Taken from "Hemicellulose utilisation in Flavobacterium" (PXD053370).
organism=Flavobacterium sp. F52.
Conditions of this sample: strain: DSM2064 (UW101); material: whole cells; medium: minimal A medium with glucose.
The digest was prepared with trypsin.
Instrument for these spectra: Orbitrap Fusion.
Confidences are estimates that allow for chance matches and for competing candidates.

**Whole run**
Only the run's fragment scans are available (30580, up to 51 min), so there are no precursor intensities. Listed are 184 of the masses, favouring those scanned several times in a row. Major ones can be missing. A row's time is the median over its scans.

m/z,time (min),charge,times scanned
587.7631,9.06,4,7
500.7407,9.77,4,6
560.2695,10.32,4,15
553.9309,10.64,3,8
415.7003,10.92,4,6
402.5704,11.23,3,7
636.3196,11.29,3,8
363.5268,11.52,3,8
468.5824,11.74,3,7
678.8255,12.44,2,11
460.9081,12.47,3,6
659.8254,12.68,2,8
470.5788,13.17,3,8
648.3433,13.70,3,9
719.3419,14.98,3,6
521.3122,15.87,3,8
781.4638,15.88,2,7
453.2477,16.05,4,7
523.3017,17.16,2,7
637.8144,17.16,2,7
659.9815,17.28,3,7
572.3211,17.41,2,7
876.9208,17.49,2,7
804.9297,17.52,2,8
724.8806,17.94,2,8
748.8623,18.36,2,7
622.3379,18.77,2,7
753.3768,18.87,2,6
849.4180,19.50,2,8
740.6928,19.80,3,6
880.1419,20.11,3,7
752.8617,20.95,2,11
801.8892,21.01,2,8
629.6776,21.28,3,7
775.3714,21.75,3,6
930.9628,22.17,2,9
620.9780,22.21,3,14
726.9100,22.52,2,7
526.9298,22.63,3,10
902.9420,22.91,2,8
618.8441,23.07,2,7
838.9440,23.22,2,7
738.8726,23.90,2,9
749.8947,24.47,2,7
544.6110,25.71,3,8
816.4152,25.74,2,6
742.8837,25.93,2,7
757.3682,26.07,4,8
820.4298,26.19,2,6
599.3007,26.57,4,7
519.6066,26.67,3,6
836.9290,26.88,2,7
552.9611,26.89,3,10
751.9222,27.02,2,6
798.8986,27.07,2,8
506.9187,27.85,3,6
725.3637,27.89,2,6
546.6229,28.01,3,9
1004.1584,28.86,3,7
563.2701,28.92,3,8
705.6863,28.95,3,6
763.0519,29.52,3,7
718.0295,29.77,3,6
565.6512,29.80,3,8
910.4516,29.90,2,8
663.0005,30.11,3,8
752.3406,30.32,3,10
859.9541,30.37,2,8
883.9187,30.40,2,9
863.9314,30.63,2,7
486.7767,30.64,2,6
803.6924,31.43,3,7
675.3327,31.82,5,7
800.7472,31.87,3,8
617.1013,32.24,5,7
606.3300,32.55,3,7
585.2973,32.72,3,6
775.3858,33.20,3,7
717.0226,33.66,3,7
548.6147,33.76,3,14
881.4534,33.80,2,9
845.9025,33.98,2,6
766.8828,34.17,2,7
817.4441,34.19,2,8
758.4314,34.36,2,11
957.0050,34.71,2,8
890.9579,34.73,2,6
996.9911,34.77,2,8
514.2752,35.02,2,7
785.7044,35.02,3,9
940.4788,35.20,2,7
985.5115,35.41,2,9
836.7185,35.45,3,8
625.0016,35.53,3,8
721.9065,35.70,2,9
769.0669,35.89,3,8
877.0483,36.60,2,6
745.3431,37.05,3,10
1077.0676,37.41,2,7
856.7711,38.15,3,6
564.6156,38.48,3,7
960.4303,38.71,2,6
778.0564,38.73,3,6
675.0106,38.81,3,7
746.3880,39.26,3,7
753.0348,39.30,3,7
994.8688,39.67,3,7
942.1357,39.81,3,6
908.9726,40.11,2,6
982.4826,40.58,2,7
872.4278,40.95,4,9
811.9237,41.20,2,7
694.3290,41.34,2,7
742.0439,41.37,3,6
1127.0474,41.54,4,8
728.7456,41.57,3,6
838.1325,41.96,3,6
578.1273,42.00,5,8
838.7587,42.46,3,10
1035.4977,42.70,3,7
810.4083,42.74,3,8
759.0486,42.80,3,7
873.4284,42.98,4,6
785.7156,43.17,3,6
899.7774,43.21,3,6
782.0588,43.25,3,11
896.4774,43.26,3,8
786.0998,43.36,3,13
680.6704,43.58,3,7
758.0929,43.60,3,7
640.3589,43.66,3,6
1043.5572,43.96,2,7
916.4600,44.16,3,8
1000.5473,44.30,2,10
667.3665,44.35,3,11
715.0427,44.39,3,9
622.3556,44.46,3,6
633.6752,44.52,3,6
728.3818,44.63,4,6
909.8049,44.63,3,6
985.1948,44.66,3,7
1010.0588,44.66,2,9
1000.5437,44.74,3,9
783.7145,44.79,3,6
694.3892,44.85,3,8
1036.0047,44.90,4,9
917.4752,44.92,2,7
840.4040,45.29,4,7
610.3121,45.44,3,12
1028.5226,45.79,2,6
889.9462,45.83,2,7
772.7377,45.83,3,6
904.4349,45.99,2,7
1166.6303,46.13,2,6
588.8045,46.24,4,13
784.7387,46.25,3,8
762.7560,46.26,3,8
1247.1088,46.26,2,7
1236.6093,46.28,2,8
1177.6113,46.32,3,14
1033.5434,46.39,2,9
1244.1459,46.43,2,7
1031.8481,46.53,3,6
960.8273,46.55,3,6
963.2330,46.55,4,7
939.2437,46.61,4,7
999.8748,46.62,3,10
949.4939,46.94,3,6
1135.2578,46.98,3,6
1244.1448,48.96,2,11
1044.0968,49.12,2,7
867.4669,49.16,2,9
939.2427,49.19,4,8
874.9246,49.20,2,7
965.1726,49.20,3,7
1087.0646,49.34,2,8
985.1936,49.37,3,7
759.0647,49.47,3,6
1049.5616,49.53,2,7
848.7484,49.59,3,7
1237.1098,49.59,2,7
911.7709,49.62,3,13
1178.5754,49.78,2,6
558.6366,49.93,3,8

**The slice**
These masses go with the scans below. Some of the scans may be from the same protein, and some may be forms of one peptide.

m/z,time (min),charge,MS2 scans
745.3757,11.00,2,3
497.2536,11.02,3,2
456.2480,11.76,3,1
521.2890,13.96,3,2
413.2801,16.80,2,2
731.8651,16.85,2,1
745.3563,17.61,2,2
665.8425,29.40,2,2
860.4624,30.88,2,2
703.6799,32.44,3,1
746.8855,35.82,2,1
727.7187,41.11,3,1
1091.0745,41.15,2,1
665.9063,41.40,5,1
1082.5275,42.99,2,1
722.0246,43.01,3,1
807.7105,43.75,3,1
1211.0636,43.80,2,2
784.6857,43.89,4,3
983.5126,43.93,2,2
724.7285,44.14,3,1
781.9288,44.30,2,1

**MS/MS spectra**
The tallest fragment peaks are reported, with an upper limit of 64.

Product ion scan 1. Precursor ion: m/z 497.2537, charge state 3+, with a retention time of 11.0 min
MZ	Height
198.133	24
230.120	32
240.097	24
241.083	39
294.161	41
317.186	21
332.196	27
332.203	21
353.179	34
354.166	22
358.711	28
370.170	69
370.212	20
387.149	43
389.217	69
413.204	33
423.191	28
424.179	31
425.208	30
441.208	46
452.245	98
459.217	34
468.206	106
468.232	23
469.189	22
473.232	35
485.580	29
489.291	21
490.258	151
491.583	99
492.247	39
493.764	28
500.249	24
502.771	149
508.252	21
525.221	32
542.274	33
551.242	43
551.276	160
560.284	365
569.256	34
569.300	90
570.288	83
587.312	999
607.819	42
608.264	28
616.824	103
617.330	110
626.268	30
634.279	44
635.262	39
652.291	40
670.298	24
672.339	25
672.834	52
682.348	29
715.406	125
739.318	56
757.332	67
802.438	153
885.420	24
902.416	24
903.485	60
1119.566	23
Suggested sequence: QEIDTTSKPTGNAK (0.99)
Annotated peaks: 332.196 y3+, 389.217 y4+, 490.258 y5+, 587.312 y6+, 294.161 y6++, 715.406 y7+, 802.438 y8+, 903.485 y9+, 452.245 y9++, 502.771 y10++, 1119.566 y11+, 560.284 y11++, 616.824 y12++, 551.276 b10++, 473.232 y5-NH3+, 569.300 y6-H2O+, 570.288 y6-NH3+, 493.764 y10-H2O++, 607.819 y12-H2O++, 672.339 y13-H2O++, 672.834 y13-NH3++, 240.097 b2-H2O+, 241.083 b2-NH3+, 353.179 b3-H2O+, 354.166 b3-NH3+, 468.206 b4-H2O+, 469.189 b4-NH3+, 569.256 b5-H2O+, 670.298 b6-H2O+, 757.332 b7-H2O+, 885.420 b8-H2O+, 542.274 b10-H2O++, 491.583 p-NH3+++, 370.170 internal-PTGN, 441.208 internal-PTGNA, 617.330 y12++ isotope

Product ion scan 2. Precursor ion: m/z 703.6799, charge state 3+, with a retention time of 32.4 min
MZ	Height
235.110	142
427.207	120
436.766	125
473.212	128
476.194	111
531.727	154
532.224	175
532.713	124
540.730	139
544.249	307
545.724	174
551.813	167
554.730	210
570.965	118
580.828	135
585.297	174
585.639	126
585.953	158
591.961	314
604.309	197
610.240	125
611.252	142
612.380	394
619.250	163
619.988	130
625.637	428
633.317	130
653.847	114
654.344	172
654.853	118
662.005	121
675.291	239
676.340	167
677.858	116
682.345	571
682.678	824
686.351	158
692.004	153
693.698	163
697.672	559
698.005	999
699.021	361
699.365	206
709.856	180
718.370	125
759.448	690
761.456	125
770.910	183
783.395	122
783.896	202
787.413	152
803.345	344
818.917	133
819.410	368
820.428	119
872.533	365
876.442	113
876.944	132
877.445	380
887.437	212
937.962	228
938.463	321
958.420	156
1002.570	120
Suggested sequence: unassigned

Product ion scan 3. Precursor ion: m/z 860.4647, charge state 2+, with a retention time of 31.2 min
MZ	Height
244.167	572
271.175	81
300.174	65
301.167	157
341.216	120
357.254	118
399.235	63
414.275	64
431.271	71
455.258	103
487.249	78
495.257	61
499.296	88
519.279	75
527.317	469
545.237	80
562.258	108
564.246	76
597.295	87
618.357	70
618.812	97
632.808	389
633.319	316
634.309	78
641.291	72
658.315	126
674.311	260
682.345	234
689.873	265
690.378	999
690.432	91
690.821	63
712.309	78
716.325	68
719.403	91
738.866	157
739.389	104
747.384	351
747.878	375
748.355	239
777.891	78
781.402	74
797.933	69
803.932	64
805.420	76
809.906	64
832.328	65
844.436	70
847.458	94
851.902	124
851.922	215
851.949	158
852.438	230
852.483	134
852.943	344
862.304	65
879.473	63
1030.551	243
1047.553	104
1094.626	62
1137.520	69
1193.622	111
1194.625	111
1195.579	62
Suggested sequence: LIDGKYPNYEAVIPK (0.99)
Protein: Beta sliding clamp (dnaN, A0A1G5IXQ5, Flavobacterium anhuiense)
Annotated peaks: 244.167 y2+, 357.254 y3+, 1030.551 y9+, 1193.622 y10+, 689.873 y12++, 747.384 y13++, 803.932 y14++, 527.317 b5+, 690.378 b6+, 597.295 b10++, 632.808 b11++, 682.345 b12++, 738.866 y13-NH3++, 851.949 p-NH3++, 674.311 internal-PNYEAV, 1194.625 y10+ isotope
Probable co-eluting peptide: LLNNGYAEQTGFAVPK/2 at m/z 861.44, with 341.216 b3+, 455.258 b4+, 618.357 y6+, 719.403 y7+

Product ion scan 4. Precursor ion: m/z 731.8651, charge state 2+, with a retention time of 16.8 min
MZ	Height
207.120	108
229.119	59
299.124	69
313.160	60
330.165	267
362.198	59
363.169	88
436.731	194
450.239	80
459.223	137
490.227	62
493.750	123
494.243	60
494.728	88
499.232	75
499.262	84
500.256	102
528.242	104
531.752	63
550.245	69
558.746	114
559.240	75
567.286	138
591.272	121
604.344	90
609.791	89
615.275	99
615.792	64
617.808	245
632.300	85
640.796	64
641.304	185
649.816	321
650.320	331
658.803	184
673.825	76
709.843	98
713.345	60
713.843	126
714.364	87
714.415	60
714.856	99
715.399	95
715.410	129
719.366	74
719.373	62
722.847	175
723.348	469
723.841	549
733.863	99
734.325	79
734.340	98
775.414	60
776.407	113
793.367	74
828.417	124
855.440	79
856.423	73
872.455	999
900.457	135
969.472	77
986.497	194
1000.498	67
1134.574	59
Suggested sequence: VETFNPGNSVKDR (0.99)
Protein: Cystathionine beta-synthase (cbs_2, A0AAC9CZC2, Flavobacterium anhuiense)
Annotated peaks: 604.344 y5+, 775.414 y7+, 872.455 y8+, 436.731 y8++, 986.497 y9+, 493.750 y9++, 567.286 y10++, 617.808 y11++, 229.119 b2+, 330.165 b3+, 591.272 b5+, 855.440 y8-NH3+, 969.472 y9-NH3+, 673.825 y12-NH3++, 459.223 b4-H2O+, 723.348 p-NH3++

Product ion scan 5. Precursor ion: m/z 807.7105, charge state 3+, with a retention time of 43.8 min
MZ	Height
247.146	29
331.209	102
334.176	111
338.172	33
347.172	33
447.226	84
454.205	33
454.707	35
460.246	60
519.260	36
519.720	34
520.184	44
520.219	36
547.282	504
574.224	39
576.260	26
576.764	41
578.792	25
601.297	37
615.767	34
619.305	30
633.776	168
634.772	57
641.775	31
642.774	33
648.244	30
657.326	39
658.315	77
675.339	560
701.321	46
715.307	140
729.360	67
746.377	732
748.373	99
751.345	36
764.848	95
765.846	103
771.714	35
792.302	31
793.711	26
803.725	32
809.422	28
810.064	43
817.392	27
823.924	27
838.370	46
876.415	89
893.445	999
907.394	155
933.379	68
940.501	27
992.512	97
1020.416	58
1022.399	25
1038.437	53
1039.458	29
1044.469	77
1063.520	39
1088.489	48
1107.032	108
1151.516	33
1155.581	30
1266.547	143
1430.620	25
Suggested sequence: FVSPSTQC[+57.0215]MIDYVFAQSEVGR (0.99)
Annotated peaks: 331.209 y3+, 460.246 y4+, 547.282 y5+, 675.339 y6+, 338.172 y6++, 746.377 y7+, 893.445 y8+, 447.226 y8++, 992.512 y9+, 1155.581 y10+, 1044.469 y18++, 247.146 b2+, 334.176 b3+, 619.305 b6+, 907.394 b8+, 1038.437 b9+, 1151.516 b10+, 1266.547 b11+, 657.326 y6-H2O+, 658.315 y6-NH3+, 876.415 y8-NH3+, 601.297 b6-H2O+, 729.360 b7-H2O+, 1020.416 b9-H2O+, 347.172 internal-FAQ, 520.184 internal-C[+57.0215]MID, 574.224 internal-PSTQC[+57.0215]

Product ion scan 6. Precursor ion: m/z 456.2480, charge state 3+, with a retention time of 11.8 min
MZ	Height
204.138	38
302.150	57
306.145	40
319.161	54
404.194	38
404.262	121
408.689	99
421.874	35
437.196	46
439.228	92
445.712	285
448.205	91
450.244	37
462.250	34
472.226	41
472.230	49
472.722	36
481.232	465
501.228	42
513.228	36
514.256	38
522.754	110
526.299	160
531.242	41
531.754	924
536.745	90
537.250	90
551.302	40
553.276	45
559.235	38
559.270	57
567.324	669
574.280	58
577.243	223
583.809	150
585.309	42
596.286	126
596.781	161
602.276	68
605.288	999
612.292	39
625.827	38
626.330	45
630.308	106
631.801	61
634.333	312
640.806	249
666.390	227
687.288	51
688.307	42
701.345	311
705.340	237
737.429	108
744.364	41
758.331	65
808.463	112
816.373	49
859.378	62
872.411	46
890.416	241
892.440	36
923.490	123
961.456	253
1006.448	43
Suggested sequence: VTDKDAAVYTRK (0.99)
Protein: Cystathionine beta-synthase (cbs_2, A0AAC9CZC2, Flavobacterium anhuiense)
Annotated peaks: 404.262 y3+, 567.324 y4+, 666.390 y5+, 737.429 y6+, 808.463 y7+, 923.490 y8+, 462.250 y8++, 526.299 y9++, 583.809 y10++, 634.333 y11++, 559.270 b5+, 630.308 b6+, 701.345 b7+, 625.827 y11-NH3++, 612.292 b6-H2O+, 450.244 p-H2O+++, 626.330 y11-NH3++ isotope

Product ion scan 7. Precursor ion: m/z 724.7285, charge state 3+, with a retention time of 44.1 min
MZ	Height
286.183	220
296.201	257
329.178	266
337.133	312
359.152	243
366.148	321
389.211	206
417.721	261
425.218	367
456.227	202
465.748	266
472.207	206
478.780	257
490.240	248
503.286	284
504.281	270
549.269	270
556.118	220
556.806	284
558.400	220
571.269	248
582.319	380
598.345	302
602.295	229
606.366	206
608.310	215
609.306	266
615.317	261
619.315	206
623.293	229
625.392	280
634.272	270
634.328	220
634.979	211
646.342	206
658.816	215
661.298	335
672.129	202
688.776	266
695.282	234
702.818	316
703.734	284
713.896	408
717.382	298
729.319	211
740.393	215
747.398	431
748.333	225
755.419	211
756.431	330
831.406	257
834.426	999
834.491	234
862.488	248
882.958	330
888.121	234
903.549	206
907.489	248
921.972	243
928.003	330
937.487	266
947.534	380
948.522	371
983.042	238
Suggested sequence: KVEGIEVVEEIISPFDLQK (0.90)
Annotated peaks: 503.286 y4+, 747.398 y6+, 834.426 y7+, 417.721 y7++, 947.534 y8+, 755.419 b7+, 556.806 b10++, 465.748 y8-NH3++

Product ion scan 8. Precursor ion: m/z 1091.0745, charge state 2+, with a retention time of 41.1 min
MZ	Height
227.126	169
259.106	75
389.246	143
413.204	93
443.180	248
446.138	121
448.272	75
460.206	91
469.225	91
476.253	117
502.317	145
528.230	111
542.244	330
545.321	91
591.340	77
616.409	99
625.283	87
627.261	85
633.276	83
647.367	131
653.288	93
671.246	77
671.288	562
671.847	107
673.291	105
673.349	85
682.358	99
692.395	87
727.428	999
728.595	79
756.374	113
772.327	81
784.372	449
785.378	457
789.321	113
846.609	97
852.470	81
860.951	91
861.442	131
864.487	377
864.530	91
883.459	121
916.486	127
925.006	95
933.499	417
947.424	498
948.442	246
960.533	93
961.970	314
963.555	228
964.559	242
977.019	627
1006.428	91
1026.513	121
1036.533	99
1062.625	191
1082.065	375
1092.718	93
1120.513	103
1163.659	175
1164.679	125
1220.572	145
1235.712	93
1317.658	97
Suggested sequence: IDSPEELYATVVHPQIELK (0.99)
Protein: Homoserine kinase (thrB, A0A444VUK1, Flavobacterium anhuiense)
Annotated peaks: 389.246 y3+, 502.317 y4+, 727.428 y6+, 864.487 y7+, 963.555 y8+, 1062.625 y9+, 1163.659 y10+, 933.499 y16++, 977.019 y17++, 413.204 b4+, 542.244 b5+, 671.288 b6+, 784.372 b7+, 947.424 b8+, 1317.658 b12+, 925.006 y16-NH3++, 653.288 b6-H2O+, 756.374 a7+, 1082.065 p-H2O++, 469.225 internal-PEEL, 785.378 b7+ isotope, 964.559 y8+ isotope

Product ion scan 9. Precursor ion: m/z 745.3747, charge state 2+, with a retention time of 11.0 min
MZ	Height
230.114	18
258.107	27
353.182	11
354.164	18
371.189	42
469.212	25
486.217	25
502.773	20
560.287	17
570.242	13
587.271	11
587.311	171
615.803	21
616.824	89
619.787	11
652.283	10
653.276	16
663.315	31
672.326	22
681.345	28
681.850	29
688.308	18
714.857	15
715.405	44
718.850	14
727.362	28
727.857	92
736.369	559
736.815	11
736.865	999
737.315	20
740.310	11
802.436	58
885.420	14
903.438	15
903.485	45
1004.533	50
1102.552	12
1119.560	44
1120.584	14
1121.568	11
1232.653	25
Same neutral mass as scan 1, in a different charge state and at about the same time. The peaks in common include that scan's y6+, y7+, y8+, y9+, y10++, y11+, y11++ and y12++.
Suggested sequence: QEIDTTSKPTGNAK (0.99)
Annotated peaks: 587.311 y6+, 715.405 y7+, 802.436 y8+, 903.485 y9+, 1004.533 y10+, 502.773 y10++, 1119.560 y11+, 560.287 y11++, 1232.653 y12+, 616.824 y12++, 681.345 y13++, 258.107 b2+, 371.189 b3+, 486.217 b4+, 587.271 b5+, 688.308 b6+, 903.438 b8+, 672.326 b13++, 353.182 b3-H2O+, 354.164 b3-NH3+, 570.242 b5-NH3+, 885.420 b8-H2O+, 663.315 b13-H2O++, 230.114 a2+, 736.369 p-H2O++, 736.865 p-NH3++, 681.850 y13++ isotope

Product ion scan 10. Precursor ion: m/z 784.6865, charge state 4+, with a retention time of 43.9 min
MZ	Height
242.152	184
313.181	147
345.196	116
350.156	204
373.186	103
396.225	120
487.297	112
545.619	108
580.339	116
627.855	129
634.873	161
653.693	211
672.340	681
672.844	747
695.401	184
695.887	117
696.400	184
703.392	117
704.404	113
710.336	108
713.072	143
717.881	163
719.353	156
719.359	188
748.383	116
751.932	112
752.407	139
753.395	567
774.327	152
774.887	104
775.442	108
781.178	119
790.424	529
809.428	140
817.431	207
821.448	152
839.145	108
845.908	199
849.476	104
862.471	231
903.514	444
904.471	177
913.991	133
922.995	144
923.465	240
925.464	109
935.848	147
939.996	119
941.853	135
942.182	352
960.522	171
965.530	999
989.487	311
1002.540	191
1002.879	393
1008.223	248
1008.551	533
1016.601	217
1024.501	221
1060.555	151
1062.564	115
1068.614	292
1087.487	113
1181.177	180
Suggested sequence: IQAFMANPKPLAIVHDPLYIISNDLLTK (0.90)
Annotated peaks: 703.392 y6+, 790.424 y7+, 903.514 y8+, 1016.601 y9+, 695.401 y12++, 821.448 y14++, 941.853 y25+++, 965.530 y26+++, 1008.223 y27+++, 242.152 b2+, 313.181 b3+, 1060.555 b19++, 862.471 y15-NH3++, 913.991 b17-NH3++, 942.182 y25+++ isotope, 1008.551 y27+++ isotope

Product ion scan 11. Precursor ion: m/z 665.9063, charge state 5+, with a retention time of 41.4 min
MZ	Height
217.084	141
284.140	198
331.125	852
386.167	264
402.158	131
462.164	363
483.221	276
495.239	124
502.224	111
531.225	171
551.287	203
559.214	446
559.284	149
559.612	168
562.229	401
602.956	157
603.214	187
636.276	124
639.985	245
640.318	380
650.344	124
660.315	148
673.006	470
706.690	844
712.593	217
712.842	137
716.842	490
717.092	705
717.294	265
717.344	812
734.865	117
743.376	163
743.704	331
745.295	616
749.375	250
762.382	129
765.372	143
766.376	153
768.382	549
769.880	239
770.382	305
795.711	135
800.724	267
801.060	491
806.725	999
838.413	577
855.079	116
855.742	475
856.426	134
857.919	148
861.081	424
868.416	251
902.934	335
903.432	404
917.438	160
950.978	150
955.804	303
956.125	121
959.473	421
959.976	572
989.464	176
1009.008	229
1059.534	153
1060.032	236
Suggested sequence: SENMPWYDGQTVLEHLEGLHSHDVFEAGK (0.99)
Annotated peaks: 551.287 y5+, 650.344 y6+, 765.372 y7+, 989.464 y9+, 495.239 y9++, 769.880 y14++, 838.413 y15++, 559.284 y15+++, 902.934 y16++, 959.473 y17++, 639.985 y17+++, 1009.008 y18++, 673.006 y18+++, 1059.534 y19++, 706.690 y19+++, 749.375 y20+++, 768.382 y21+++, 806.725 y22+++, 861.081 y23+++, 217.084 b2+, 331.125 b3+, 462.164 b4+, 559.214 b5+, 745.295 b6+, 531.225 a5+, 284.140 internal-PW, 402.158 internal-DGQT, 562.229 internal-PWYD, 640.318 y17+++ isotope, 770.382 y14++ isotope, 903.432 y16++ isotope, 959.976 y17++ isotope, 1060.032 y19++ isotope

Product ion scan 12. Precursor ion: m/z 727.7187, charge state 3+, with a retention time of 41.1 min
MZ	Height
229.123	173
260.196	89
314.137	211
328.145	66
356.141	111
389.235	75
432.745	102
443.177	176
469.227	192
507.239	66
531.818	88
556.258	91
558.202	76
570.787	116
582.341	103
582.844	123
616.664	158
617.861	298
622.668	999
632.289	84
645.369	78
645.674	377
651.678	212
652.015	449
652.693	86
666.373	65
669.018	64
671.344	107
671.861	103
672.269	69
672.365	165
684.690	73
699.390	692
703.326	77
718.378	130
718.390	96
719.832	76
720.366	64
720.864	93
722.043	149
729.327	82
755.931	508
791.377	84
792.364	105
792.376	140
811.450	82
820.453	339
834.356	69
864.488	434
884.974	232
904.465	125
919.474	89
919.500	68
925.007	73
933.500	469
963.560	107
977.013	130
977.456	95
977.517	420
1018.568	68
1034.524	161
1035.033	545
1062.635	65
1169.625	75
Same neutral mass as scan 8, at another charge and at about the same time. The peaks in common include that scan's y3+, y7+, y8+, y9+, y16++ and y17++.
Suggested sequence: IDSPEELYATVVHPQIELK (0.99)
Protein: Homoserine kinase (thrB, A0A444VUK1, Flavobacterium anhuiense)
Annotated peaks: 260.196 y2+, 389.235 y3+, 864.488 y7+, 432.745 y7++, 963.560 y8+, 1062.635 y9+, 531.818 y9++, 582.341 y10++, 617.861 y11++, 699.390 y12++, 755.931 y13++, 820.453 y14++, 884.974 y15++, 933.500 y16++, 622.668 y16+++, 977.013 y17++, 651.678 y17+++, 1034.524 y18++, 811.450 y14-H2O++, 722.043 p-NH3+++, 356.141 internal-PEE, 443.177 internal-SPEE, 469.227 internal-PEEL, 632.289 internal-PEELY, 703.326 internal-PEELYA, 582.844 y10++ isotope, 652.015 y17+++ isotope

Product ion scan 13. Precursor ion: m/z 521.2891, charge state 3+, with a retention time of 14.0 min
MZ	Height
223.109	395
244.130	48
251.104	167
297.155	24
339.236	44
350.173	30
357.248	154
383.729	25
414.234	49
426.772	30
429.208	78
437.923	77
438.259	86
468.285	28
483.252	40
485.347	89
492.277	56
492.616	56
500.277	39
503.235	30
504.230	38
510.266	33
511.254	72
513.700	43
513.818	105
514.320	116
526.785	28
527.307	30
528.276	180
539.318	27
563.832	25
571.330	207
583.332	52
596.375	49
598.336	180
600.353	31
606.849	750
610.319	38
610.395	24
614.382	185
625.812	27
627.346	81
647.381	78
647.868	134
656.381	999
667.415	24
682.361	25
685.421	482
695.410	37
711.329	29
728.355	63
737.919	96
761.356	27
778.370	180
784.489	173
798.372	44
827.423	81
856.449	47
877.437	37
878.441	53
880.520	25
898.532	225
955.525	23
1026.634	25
Suggested sequence: SYVADKNVAEKPIK (0.99)
Protein: Cystathionine beta-synthase (cbs_2, A0AAC9CZC2, Flavobacterium anhuiense)
Annotated peaks: 357.248 y3+, 485.347 y4+, 614.382 y5+, 685.421 y6+, 784.489 y7+, 898.532 y8+, 1026.634 y9+, 513.818 y9++, 571.330 y10++, 606.849 y11++, 656.381 y12++, 437.923 y12+++, 737.919 y13++, 492.277 y13+++, 251.104 b2+, 350.173 b3+, 778.370 b7+, 877.437 b8+, 339.236 y3-H2O+, 596.375 y5-H2O+, 667.415 y6-H2O+, 880.520 y8-H2O+, 598.336 y11-NH3++, 647.381 y12-H2O++, 647.868 y12-NH3++, 223.109 a2+, 244.130 internal-DK, 414.234 internal-VADK, 429.208 internal-ADKN, 438.259 y12+++ isotope, 492.616 y13+++ isotope, 514.320 y9++ isotope

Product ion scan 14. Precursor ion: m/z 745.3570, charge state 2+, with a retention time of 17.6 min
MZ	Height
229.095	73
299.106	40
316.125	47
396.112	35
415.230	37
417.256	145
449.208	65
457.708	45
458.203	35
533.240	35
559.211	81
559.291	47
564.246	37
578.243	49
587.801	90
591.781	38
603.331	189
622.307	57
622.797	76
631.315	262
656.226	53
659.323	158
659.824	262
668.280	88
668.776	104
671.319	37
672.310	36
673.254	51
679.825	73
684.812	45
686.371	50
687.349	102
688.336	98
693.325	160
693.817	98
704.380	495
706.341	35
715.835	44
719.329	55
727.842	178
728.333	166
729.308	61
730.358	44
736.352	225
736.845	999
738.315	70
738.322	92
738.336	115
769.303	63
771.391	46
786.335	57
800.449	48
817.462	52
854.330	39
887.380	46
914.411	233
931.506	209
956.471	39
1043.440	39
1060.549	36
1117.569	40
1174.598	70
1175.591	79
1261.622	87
Suggested sequence: DYYTDKTNWRK (0.80)
Protein: DUF2797 domain-containing protein (SAMN02927916_0178, A0ABY0M566, Flavobacterium anhuiense), if the peptide is right
Annotated peaks: 603.331 y4+, 704.380 y5+, 786.335 b6+, 887.380 b7+, 672.310 b10++, 686.371 y5-H2O+, 687.349 y5-NH3+, 769.303 b6-NH3+, 736.352 p-H2O++, 736.845 p-NH3++

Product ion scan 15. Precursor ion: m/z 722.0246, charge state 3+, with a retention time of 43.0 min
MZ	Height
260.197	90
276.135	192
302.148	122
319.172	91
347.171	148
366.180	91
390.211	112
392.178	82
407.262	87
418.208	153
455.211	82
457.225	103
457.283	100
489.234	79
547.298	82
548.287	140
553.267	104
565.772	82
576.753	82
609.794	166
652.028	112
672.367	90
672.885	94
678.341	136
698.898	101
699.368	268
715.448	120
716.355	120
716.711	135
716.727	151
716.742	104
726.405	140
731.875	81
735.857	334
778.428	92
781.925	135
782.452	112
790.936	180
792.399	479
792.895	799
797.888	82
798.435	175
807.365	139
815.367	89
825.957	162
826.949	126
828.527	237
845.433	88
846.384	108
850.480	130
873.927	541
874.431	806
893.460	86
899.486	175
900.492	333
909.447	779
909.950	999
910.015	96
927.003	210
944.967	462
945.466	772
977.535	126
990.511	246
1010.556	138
Suggested sequence: GAFAAYLDIDHPDIEEFLK (0.99)
Annotated peaks: 260.197 y2+, 407.262 y3+, 778.428 y6+, 893.460 y7+, 990.511 y8+, 678.341 y11++, 735.857 y12++, 792.399 y13++, 873.927 y14++, 909.447 y15++, 944.967 y16++, 276.135 b3+, 347.171 b4+, 418.208 b5+, 390.211 a5+, 716.355 p-NH3+++, 392.178 internal-YLD, 455.211 internal-PDIE, 457.225 internal-LDID, 792.895 y13++ isotope, 874.431 y14++ isotope, 909.950 y15++ isotope, 945.466 y16++ isotope

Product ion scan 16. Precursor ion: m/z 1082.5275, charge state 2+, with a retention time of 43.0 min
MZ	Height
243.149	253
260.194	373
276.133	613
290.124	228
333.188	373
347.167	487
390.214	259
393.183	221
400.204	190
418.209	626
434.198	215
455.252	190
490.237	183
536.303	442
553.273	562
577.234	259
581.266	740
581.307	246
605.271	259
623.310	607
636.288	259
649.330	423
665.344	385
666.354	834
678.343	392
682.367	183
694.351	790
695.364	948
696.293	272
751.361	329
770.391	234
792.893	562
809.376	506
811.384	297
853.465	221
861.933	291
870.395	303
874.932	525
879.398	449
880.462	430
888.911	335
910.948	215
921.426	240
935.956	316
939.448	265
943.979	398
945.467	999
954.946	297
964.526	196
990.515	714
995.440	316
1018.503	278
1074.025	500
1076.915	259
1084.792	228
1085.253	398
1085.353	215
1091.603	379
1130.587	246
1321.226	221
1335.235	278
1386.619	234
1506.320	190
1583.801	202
Same neutral mass as scan 15, in a different charge state and at about the same time. The peaks in common include that scan's b3+, b4+, b5+, y2+, y8+ and y11++.
Suggested sequence: GAFAAYLDIDHPDIEEFLK (0.99)
Annotated peaks: 260.194 y2+, 536.303 y4+, 665.344 y5+, 990.515 y8+, 678.343 y11++, 1583.801 y13+, 1018.503 y17++, 276.133 b3+, 347.167 b4+, 418.209 b5+, 581.266 b6+, 694.351 b7+, 809.376 b8+, 1386.619 b13+, 879.398 b16++, 935.956 y16-H2O++, 870.395 b16-H2O++, 553.273 a6+, 666.354 a7+, 1074.025 p-NH3++

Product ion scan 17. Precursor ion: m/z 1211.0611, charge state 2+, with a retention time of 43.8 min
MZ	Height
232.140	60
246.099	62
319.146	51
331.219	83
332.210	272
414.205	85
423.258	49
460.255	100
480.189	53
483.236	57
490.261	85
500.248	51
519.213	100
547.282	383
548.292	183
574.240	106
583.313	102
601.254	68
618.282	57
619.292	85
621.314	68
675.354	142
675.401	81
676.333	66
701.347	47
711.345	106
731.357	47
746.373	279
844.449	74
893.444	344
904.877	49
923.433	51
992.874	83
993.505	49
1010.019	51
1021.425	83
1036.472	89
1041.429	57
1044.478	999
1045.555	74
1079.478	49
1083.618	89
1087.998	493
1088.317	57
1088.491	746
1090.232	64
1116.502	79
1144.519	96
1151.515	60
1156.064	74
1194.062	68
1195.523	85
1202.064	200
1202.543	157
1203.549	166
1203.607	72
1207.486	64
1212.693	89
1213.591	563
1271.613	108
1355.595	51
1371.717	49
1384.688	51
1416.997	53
The same neutral mass as scan 5, in a different charge state and at about the same time. The peaks in common include that scan's b10+, y4+, y5+, y6+, y7+, y8+ and y18++.
Suggested sequence: FVSPSTQC[+57.0215]MIDYVFAQSEVGR (0.90)
Annotated peaks: 232.140 y2+, 460.255 y4+, 547.282 y5+, 675.354 y6+, 746.373 y7+, 893.444 y8+, 1044.478 y18++, 1087.998 y19++, 1151.515 b10+, 1079.478 y19-NH3++, 500.248 b5-H2O+, 1021.425 b9-NH3+, 1202.064 p-H2O++, 1202.543 p-NH3++, 1088.491 y19++ isotope

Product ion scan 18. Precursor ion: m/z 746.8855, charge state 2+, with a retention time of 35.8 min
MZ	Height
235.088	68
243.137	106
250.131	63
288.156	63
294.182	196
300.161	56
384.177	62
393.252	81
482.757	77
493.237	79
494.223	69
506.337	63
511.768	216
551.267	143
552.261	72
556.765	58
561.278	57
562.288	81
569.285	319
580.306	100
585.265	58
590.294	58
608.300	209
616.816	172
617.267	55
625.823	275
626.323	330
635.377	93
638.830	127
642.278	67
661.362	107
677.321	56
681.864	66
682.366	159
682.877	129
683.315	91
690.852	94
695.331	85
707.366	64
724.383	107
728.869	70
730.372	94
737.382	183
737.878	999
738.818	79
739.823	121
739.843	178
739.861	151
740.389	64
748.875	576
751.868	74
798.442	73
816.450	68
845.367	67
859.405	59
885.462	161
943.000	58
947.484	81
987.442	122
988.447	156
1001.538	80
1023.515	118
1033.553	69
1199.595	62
Suggested sequence: ELIDHSYELVFK (0.99)
Protein: DUF419 domain containing protein (NU08_0973, A0A444W2V0, Flavobacterium anhuiense)
Annotated peaks: 294.182 y2+, 393.252 y3+, 506.337 y4+, 635.377 y5+, 798.442 y6+, 885.462 y7+, 511.768 y8++, 569.285 y9++, 625.823 y10++, 682.366 y11++, 243.137 b2+, 608.300 b5+, 695.331 b6+, 987.442 b8+, 494.223 b8++, 1199.595 b10+, 616.816 y10-H2O++, 590.294 b5-H2O+, 677.321 b6-H2O+, 580.306 a5+, 737.878 p-H2O++, 626.323 y10++ isotope

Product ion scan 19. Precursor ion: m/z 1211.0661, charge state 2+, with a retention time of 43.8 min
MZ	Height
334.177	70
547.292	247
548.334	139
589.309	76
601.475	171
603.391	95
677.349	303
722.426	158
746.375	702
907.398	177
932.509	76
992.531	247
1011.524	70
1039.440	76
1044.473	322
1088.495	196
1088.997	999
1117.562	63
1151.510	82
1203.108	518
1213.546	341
The same neutral mass as scan 5, in a different charge state and at about the same time. Recurring here: that scan's b3+, b8+, b10+, y5+, y7+, y9+ and y18++.
Suggested sequence: FVSPSTQC[+57.0215]MIDYVFAQSEVGR (0.90)
Annotated peaks: 547.292 y5+, 746.375 y7+, 992.531 y9+, 1044.473 y18++, 334.177 b3+, 907.398 b8+, 1151.510 b10+

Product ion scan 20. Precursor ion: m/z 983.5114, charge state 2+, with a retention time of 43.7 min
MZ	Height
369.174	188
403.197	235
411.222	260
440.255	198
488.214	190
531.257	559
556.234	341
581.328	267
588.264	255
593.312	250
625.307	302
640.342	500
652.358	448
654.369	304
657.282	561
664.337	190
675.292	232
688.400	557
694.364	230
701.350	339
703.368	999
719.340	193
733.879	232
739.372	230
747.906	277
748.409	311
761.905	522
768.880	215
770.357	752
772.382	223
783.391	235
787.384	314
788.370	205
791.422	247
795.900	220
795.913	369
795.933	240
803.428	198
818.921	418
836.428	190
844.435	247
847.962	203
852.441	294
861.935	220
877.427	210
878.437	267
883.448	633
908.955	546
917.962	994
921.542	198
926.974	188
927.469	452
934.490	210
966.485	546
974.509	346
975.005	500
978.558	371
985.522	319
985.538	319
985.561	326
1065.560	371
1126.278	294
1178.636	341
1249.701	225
Suggested sequence: SAIMQWGNVGGLVAGLYTK picked at isotope +1 (0.70); else SAIMQWGN[+0.9840]VGGLVAGLYTK (0.05)
Protein: Homoserine kinase (thrB, A0A444VUK1, Flavobacterium anhuiense), if the peptide is right
Annotated peaks under the best match: 411.222 y3+, 581.328 y5+, 652.358 y6+, 921.542 y9+, 978.558 y10+, 403.197 b4+, 531.257 b5+, 974.509 p-NH3++, 975.005 p-NH3++ isotope

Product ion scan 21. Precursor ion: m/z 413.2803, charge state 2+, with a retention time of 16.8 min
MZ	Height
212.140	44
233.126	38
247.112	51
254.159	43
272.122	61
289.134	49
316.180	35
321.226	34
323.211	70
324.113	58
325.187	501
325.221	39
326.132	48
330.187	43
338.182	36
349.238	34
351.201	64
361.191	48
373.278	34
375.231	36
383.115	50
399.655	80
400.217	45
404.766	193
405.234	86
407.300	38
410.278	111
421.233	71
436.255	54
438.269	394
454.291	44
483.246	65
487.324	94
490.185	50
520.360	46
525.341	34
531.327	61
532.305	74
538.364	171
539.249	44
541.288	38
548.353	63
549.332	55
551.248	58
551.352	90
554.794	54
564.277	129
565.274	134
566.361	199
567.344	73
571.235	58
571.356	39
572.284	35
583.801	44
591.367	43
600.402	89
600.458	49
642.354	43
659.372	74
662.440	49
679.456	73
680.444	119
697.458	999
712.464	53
Suggested sequence: KPLNILK (0.95)
Protein: Beta sliding clamp (dnaN, A0A1G5IXQ5, Flavobacterium anhuiense)
Annotated peaks: 373.278 y3+, 487.324 y4+, 600.402 y5+, 697.458 y6+, 349.238 y6++, 566.361 b5+, 679.456 b6+, 680.444 y6-NH3+, 321.226 b3-H2O+, 436.255 b4-NH3+, 548.353 b5-H2O+, 549.332 b5-NH3+, 404.766 p-NH3++, 325.187 internal-PLN, 438.269 internal-PLNI, 551.352 internal-PLNIL

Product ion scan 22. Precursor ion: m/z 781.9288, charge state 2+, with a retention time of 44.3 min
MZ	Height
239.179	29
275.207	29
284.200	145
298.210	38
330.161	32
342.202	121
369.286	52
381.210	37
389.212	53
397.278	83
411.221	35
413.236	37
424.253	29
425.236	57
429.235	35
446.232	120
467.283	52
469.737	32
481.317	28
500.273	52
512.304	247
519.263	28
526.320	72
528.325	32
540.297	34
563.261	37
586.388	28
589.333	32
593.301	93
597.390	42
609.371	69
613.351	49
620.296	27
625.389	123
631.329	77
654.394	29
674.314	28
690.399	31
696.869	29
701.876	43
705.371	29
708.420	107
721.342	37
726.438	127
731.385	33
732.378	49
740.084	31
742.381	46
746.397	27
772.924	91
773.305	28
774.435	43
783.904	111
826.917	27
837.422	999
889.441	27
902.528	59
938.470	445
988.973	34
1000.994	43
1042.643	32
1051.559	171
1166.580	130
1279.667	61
Suggested sequence: VAILDLTPFFGGGQK (0.99)
Annotated peaks: 389.212 y4+, 446.232 y5+, 593.301 y6+, 837.422 y8+, 938.470 y9+, 469.737 y9++, 1051.559 y10+, 1166.580 y11+, 1279.667 y12+, 696.869 y13++, 284.200 b3+, 397.278 b4+, 512.304 b5+, 625.389 b6+, 726.438 b7+, 631.329 y12-H2O++, 708.420 b7-H2O+, 369.286 a4+, 772.924 p-H2O++, 298.210 internal-AIL, 342.202 internal-ILD, 413.236 internal-AILD, 563.261 internal-PFFGGG

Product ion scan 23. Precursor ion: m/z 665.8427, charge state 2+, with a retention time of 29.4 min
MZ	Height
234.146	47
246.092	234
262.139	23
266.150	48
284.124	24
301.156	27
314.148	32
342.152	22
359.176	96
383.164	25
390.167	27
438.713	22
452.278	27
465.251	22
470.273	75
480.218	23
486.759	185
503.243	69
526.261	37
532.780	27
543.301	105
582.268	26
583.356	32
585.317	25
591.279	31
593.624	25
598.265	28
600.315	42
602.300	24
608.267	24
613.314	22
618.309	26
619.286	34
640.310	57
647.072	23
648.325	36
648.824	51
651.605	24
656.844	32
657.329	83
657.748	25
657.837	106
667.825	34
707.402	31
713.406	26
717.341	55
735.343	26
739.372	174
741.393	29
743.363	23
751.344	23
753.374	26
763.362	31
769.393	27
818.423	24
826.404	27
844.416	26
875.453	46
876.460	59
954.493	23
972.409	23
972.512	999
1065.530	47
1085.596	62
Suggested sequence: MNLPYEIHVSK (0.99)
Protein: Homoserine kinase (thrB, A0A444VUK1, Flavobacterium anhuiense)
Annotated peaks: 234.146 y2+, 470.273 y4+, 583.356 y5+, 875.453 y7+, 972.512 y8+, 486.759 y8++, 1085.596 y9+, 543.301 y9++, 600.315 y10++, 246.092 b2+, 359.176 b3+, 619.286 b5+, 954.493 y8-H2O+, 342.152 b3-NH3+, 656.844 p-H2O++, 657.329 p-NH3++, 390.167 internal-PYE, 640.310 internal-PYEIH, 739.372 internal-PYEIHV, 657.837 p-NH3++ isotope

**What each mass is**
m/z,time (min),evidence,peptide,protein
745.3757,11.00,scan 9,QEIDTTSKPTGNAK,-
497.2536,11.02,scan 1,QEIDTTSKPTGNAK,-
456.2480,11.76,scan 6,VTDKDAAVYTRK,Cystathionine beta-synthase (A0AAC9CZC2)
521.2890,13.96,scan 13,SYVADKNVAEKPIK,Cystathionine beta-synthase (A0AAC9CZC2)
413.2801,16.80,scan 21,KPLNILK,dnaN
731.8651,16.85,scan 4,VETFNPGNSVKDR,Cystathionine beta-synthase (A0AAC9CZC2)
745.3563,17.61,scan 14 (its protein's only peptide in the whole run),DYYTDKTNWRK (uncertain),"DUF2797 domain-containing protein (A0ABY0M566), if the peptide is right (rests on one peptide)"
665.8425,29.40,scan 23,MNLPYEIHVSK,thrB
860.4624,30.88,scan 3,LIDGKYPNYEAVIPK,dnaN
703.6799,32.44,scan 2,not assigned,-
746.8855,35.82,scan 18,ELIDHSYELVFK,DUF419 domain containing protein (A0A444W2V0)
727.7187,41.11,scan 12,IDSPEELYATVVHPQIELK,thrB
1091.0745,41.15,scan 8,IDSPEELYATVVHPQIELK,thrB
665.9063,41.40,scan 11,SENMPWYDGQTVLEHLEGLHSHDVFEAGK,-
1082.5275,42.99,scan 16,GAFAAYLDIDHPDIEEFLK,-
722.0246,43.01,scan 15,GAFAAYLDIDHPDIEEFLK,-
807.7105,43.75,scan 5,FVSPSTQC[+57.0215]MIDYVFAQSEVGR,-
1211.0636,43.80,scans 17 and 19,FVSPSTQC[+57.0215]MIDYVFAQSEVGR,-
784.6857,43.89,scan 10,IQAFMANPKPLAIVHDPLYIISNDLLTK,-
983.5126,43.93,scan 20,SAIMQWGNVGGLVAGLYTK picked at isotope +1 (uncertain),"thrB, if the peptide is right"
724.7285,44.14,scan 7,KVEGIEVVEEIISPFDLQK,-
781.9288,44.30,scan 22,VAILDLTPFFGGGQK,-

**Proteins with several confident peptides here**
- Scans 3 and 21: 2 peptides of Beta sliding clamp (dnaN, A0A1G5IXQ5, Flavobacterium anhuiense). These scans cover residues 197-203 and 235-249 of its 372 residues.
- Scans 4, 6 and 13: 3 peptides of Cystathionine beta-synthase (cbs_2, A0AAC9CZC2, Flavobacterium anhuiense). These scans cover residues 34-46, 254-265 and 388-401 of its 453 residues.
- Scans 8, 12 and 23: 2 peptides of Homoserine kinase (thrB, A0A444VUK1, Flavobacterium anhuiense). These scans cover residues 163-181 and 288-298 of its 307 residues. Scan 20 may belong here too.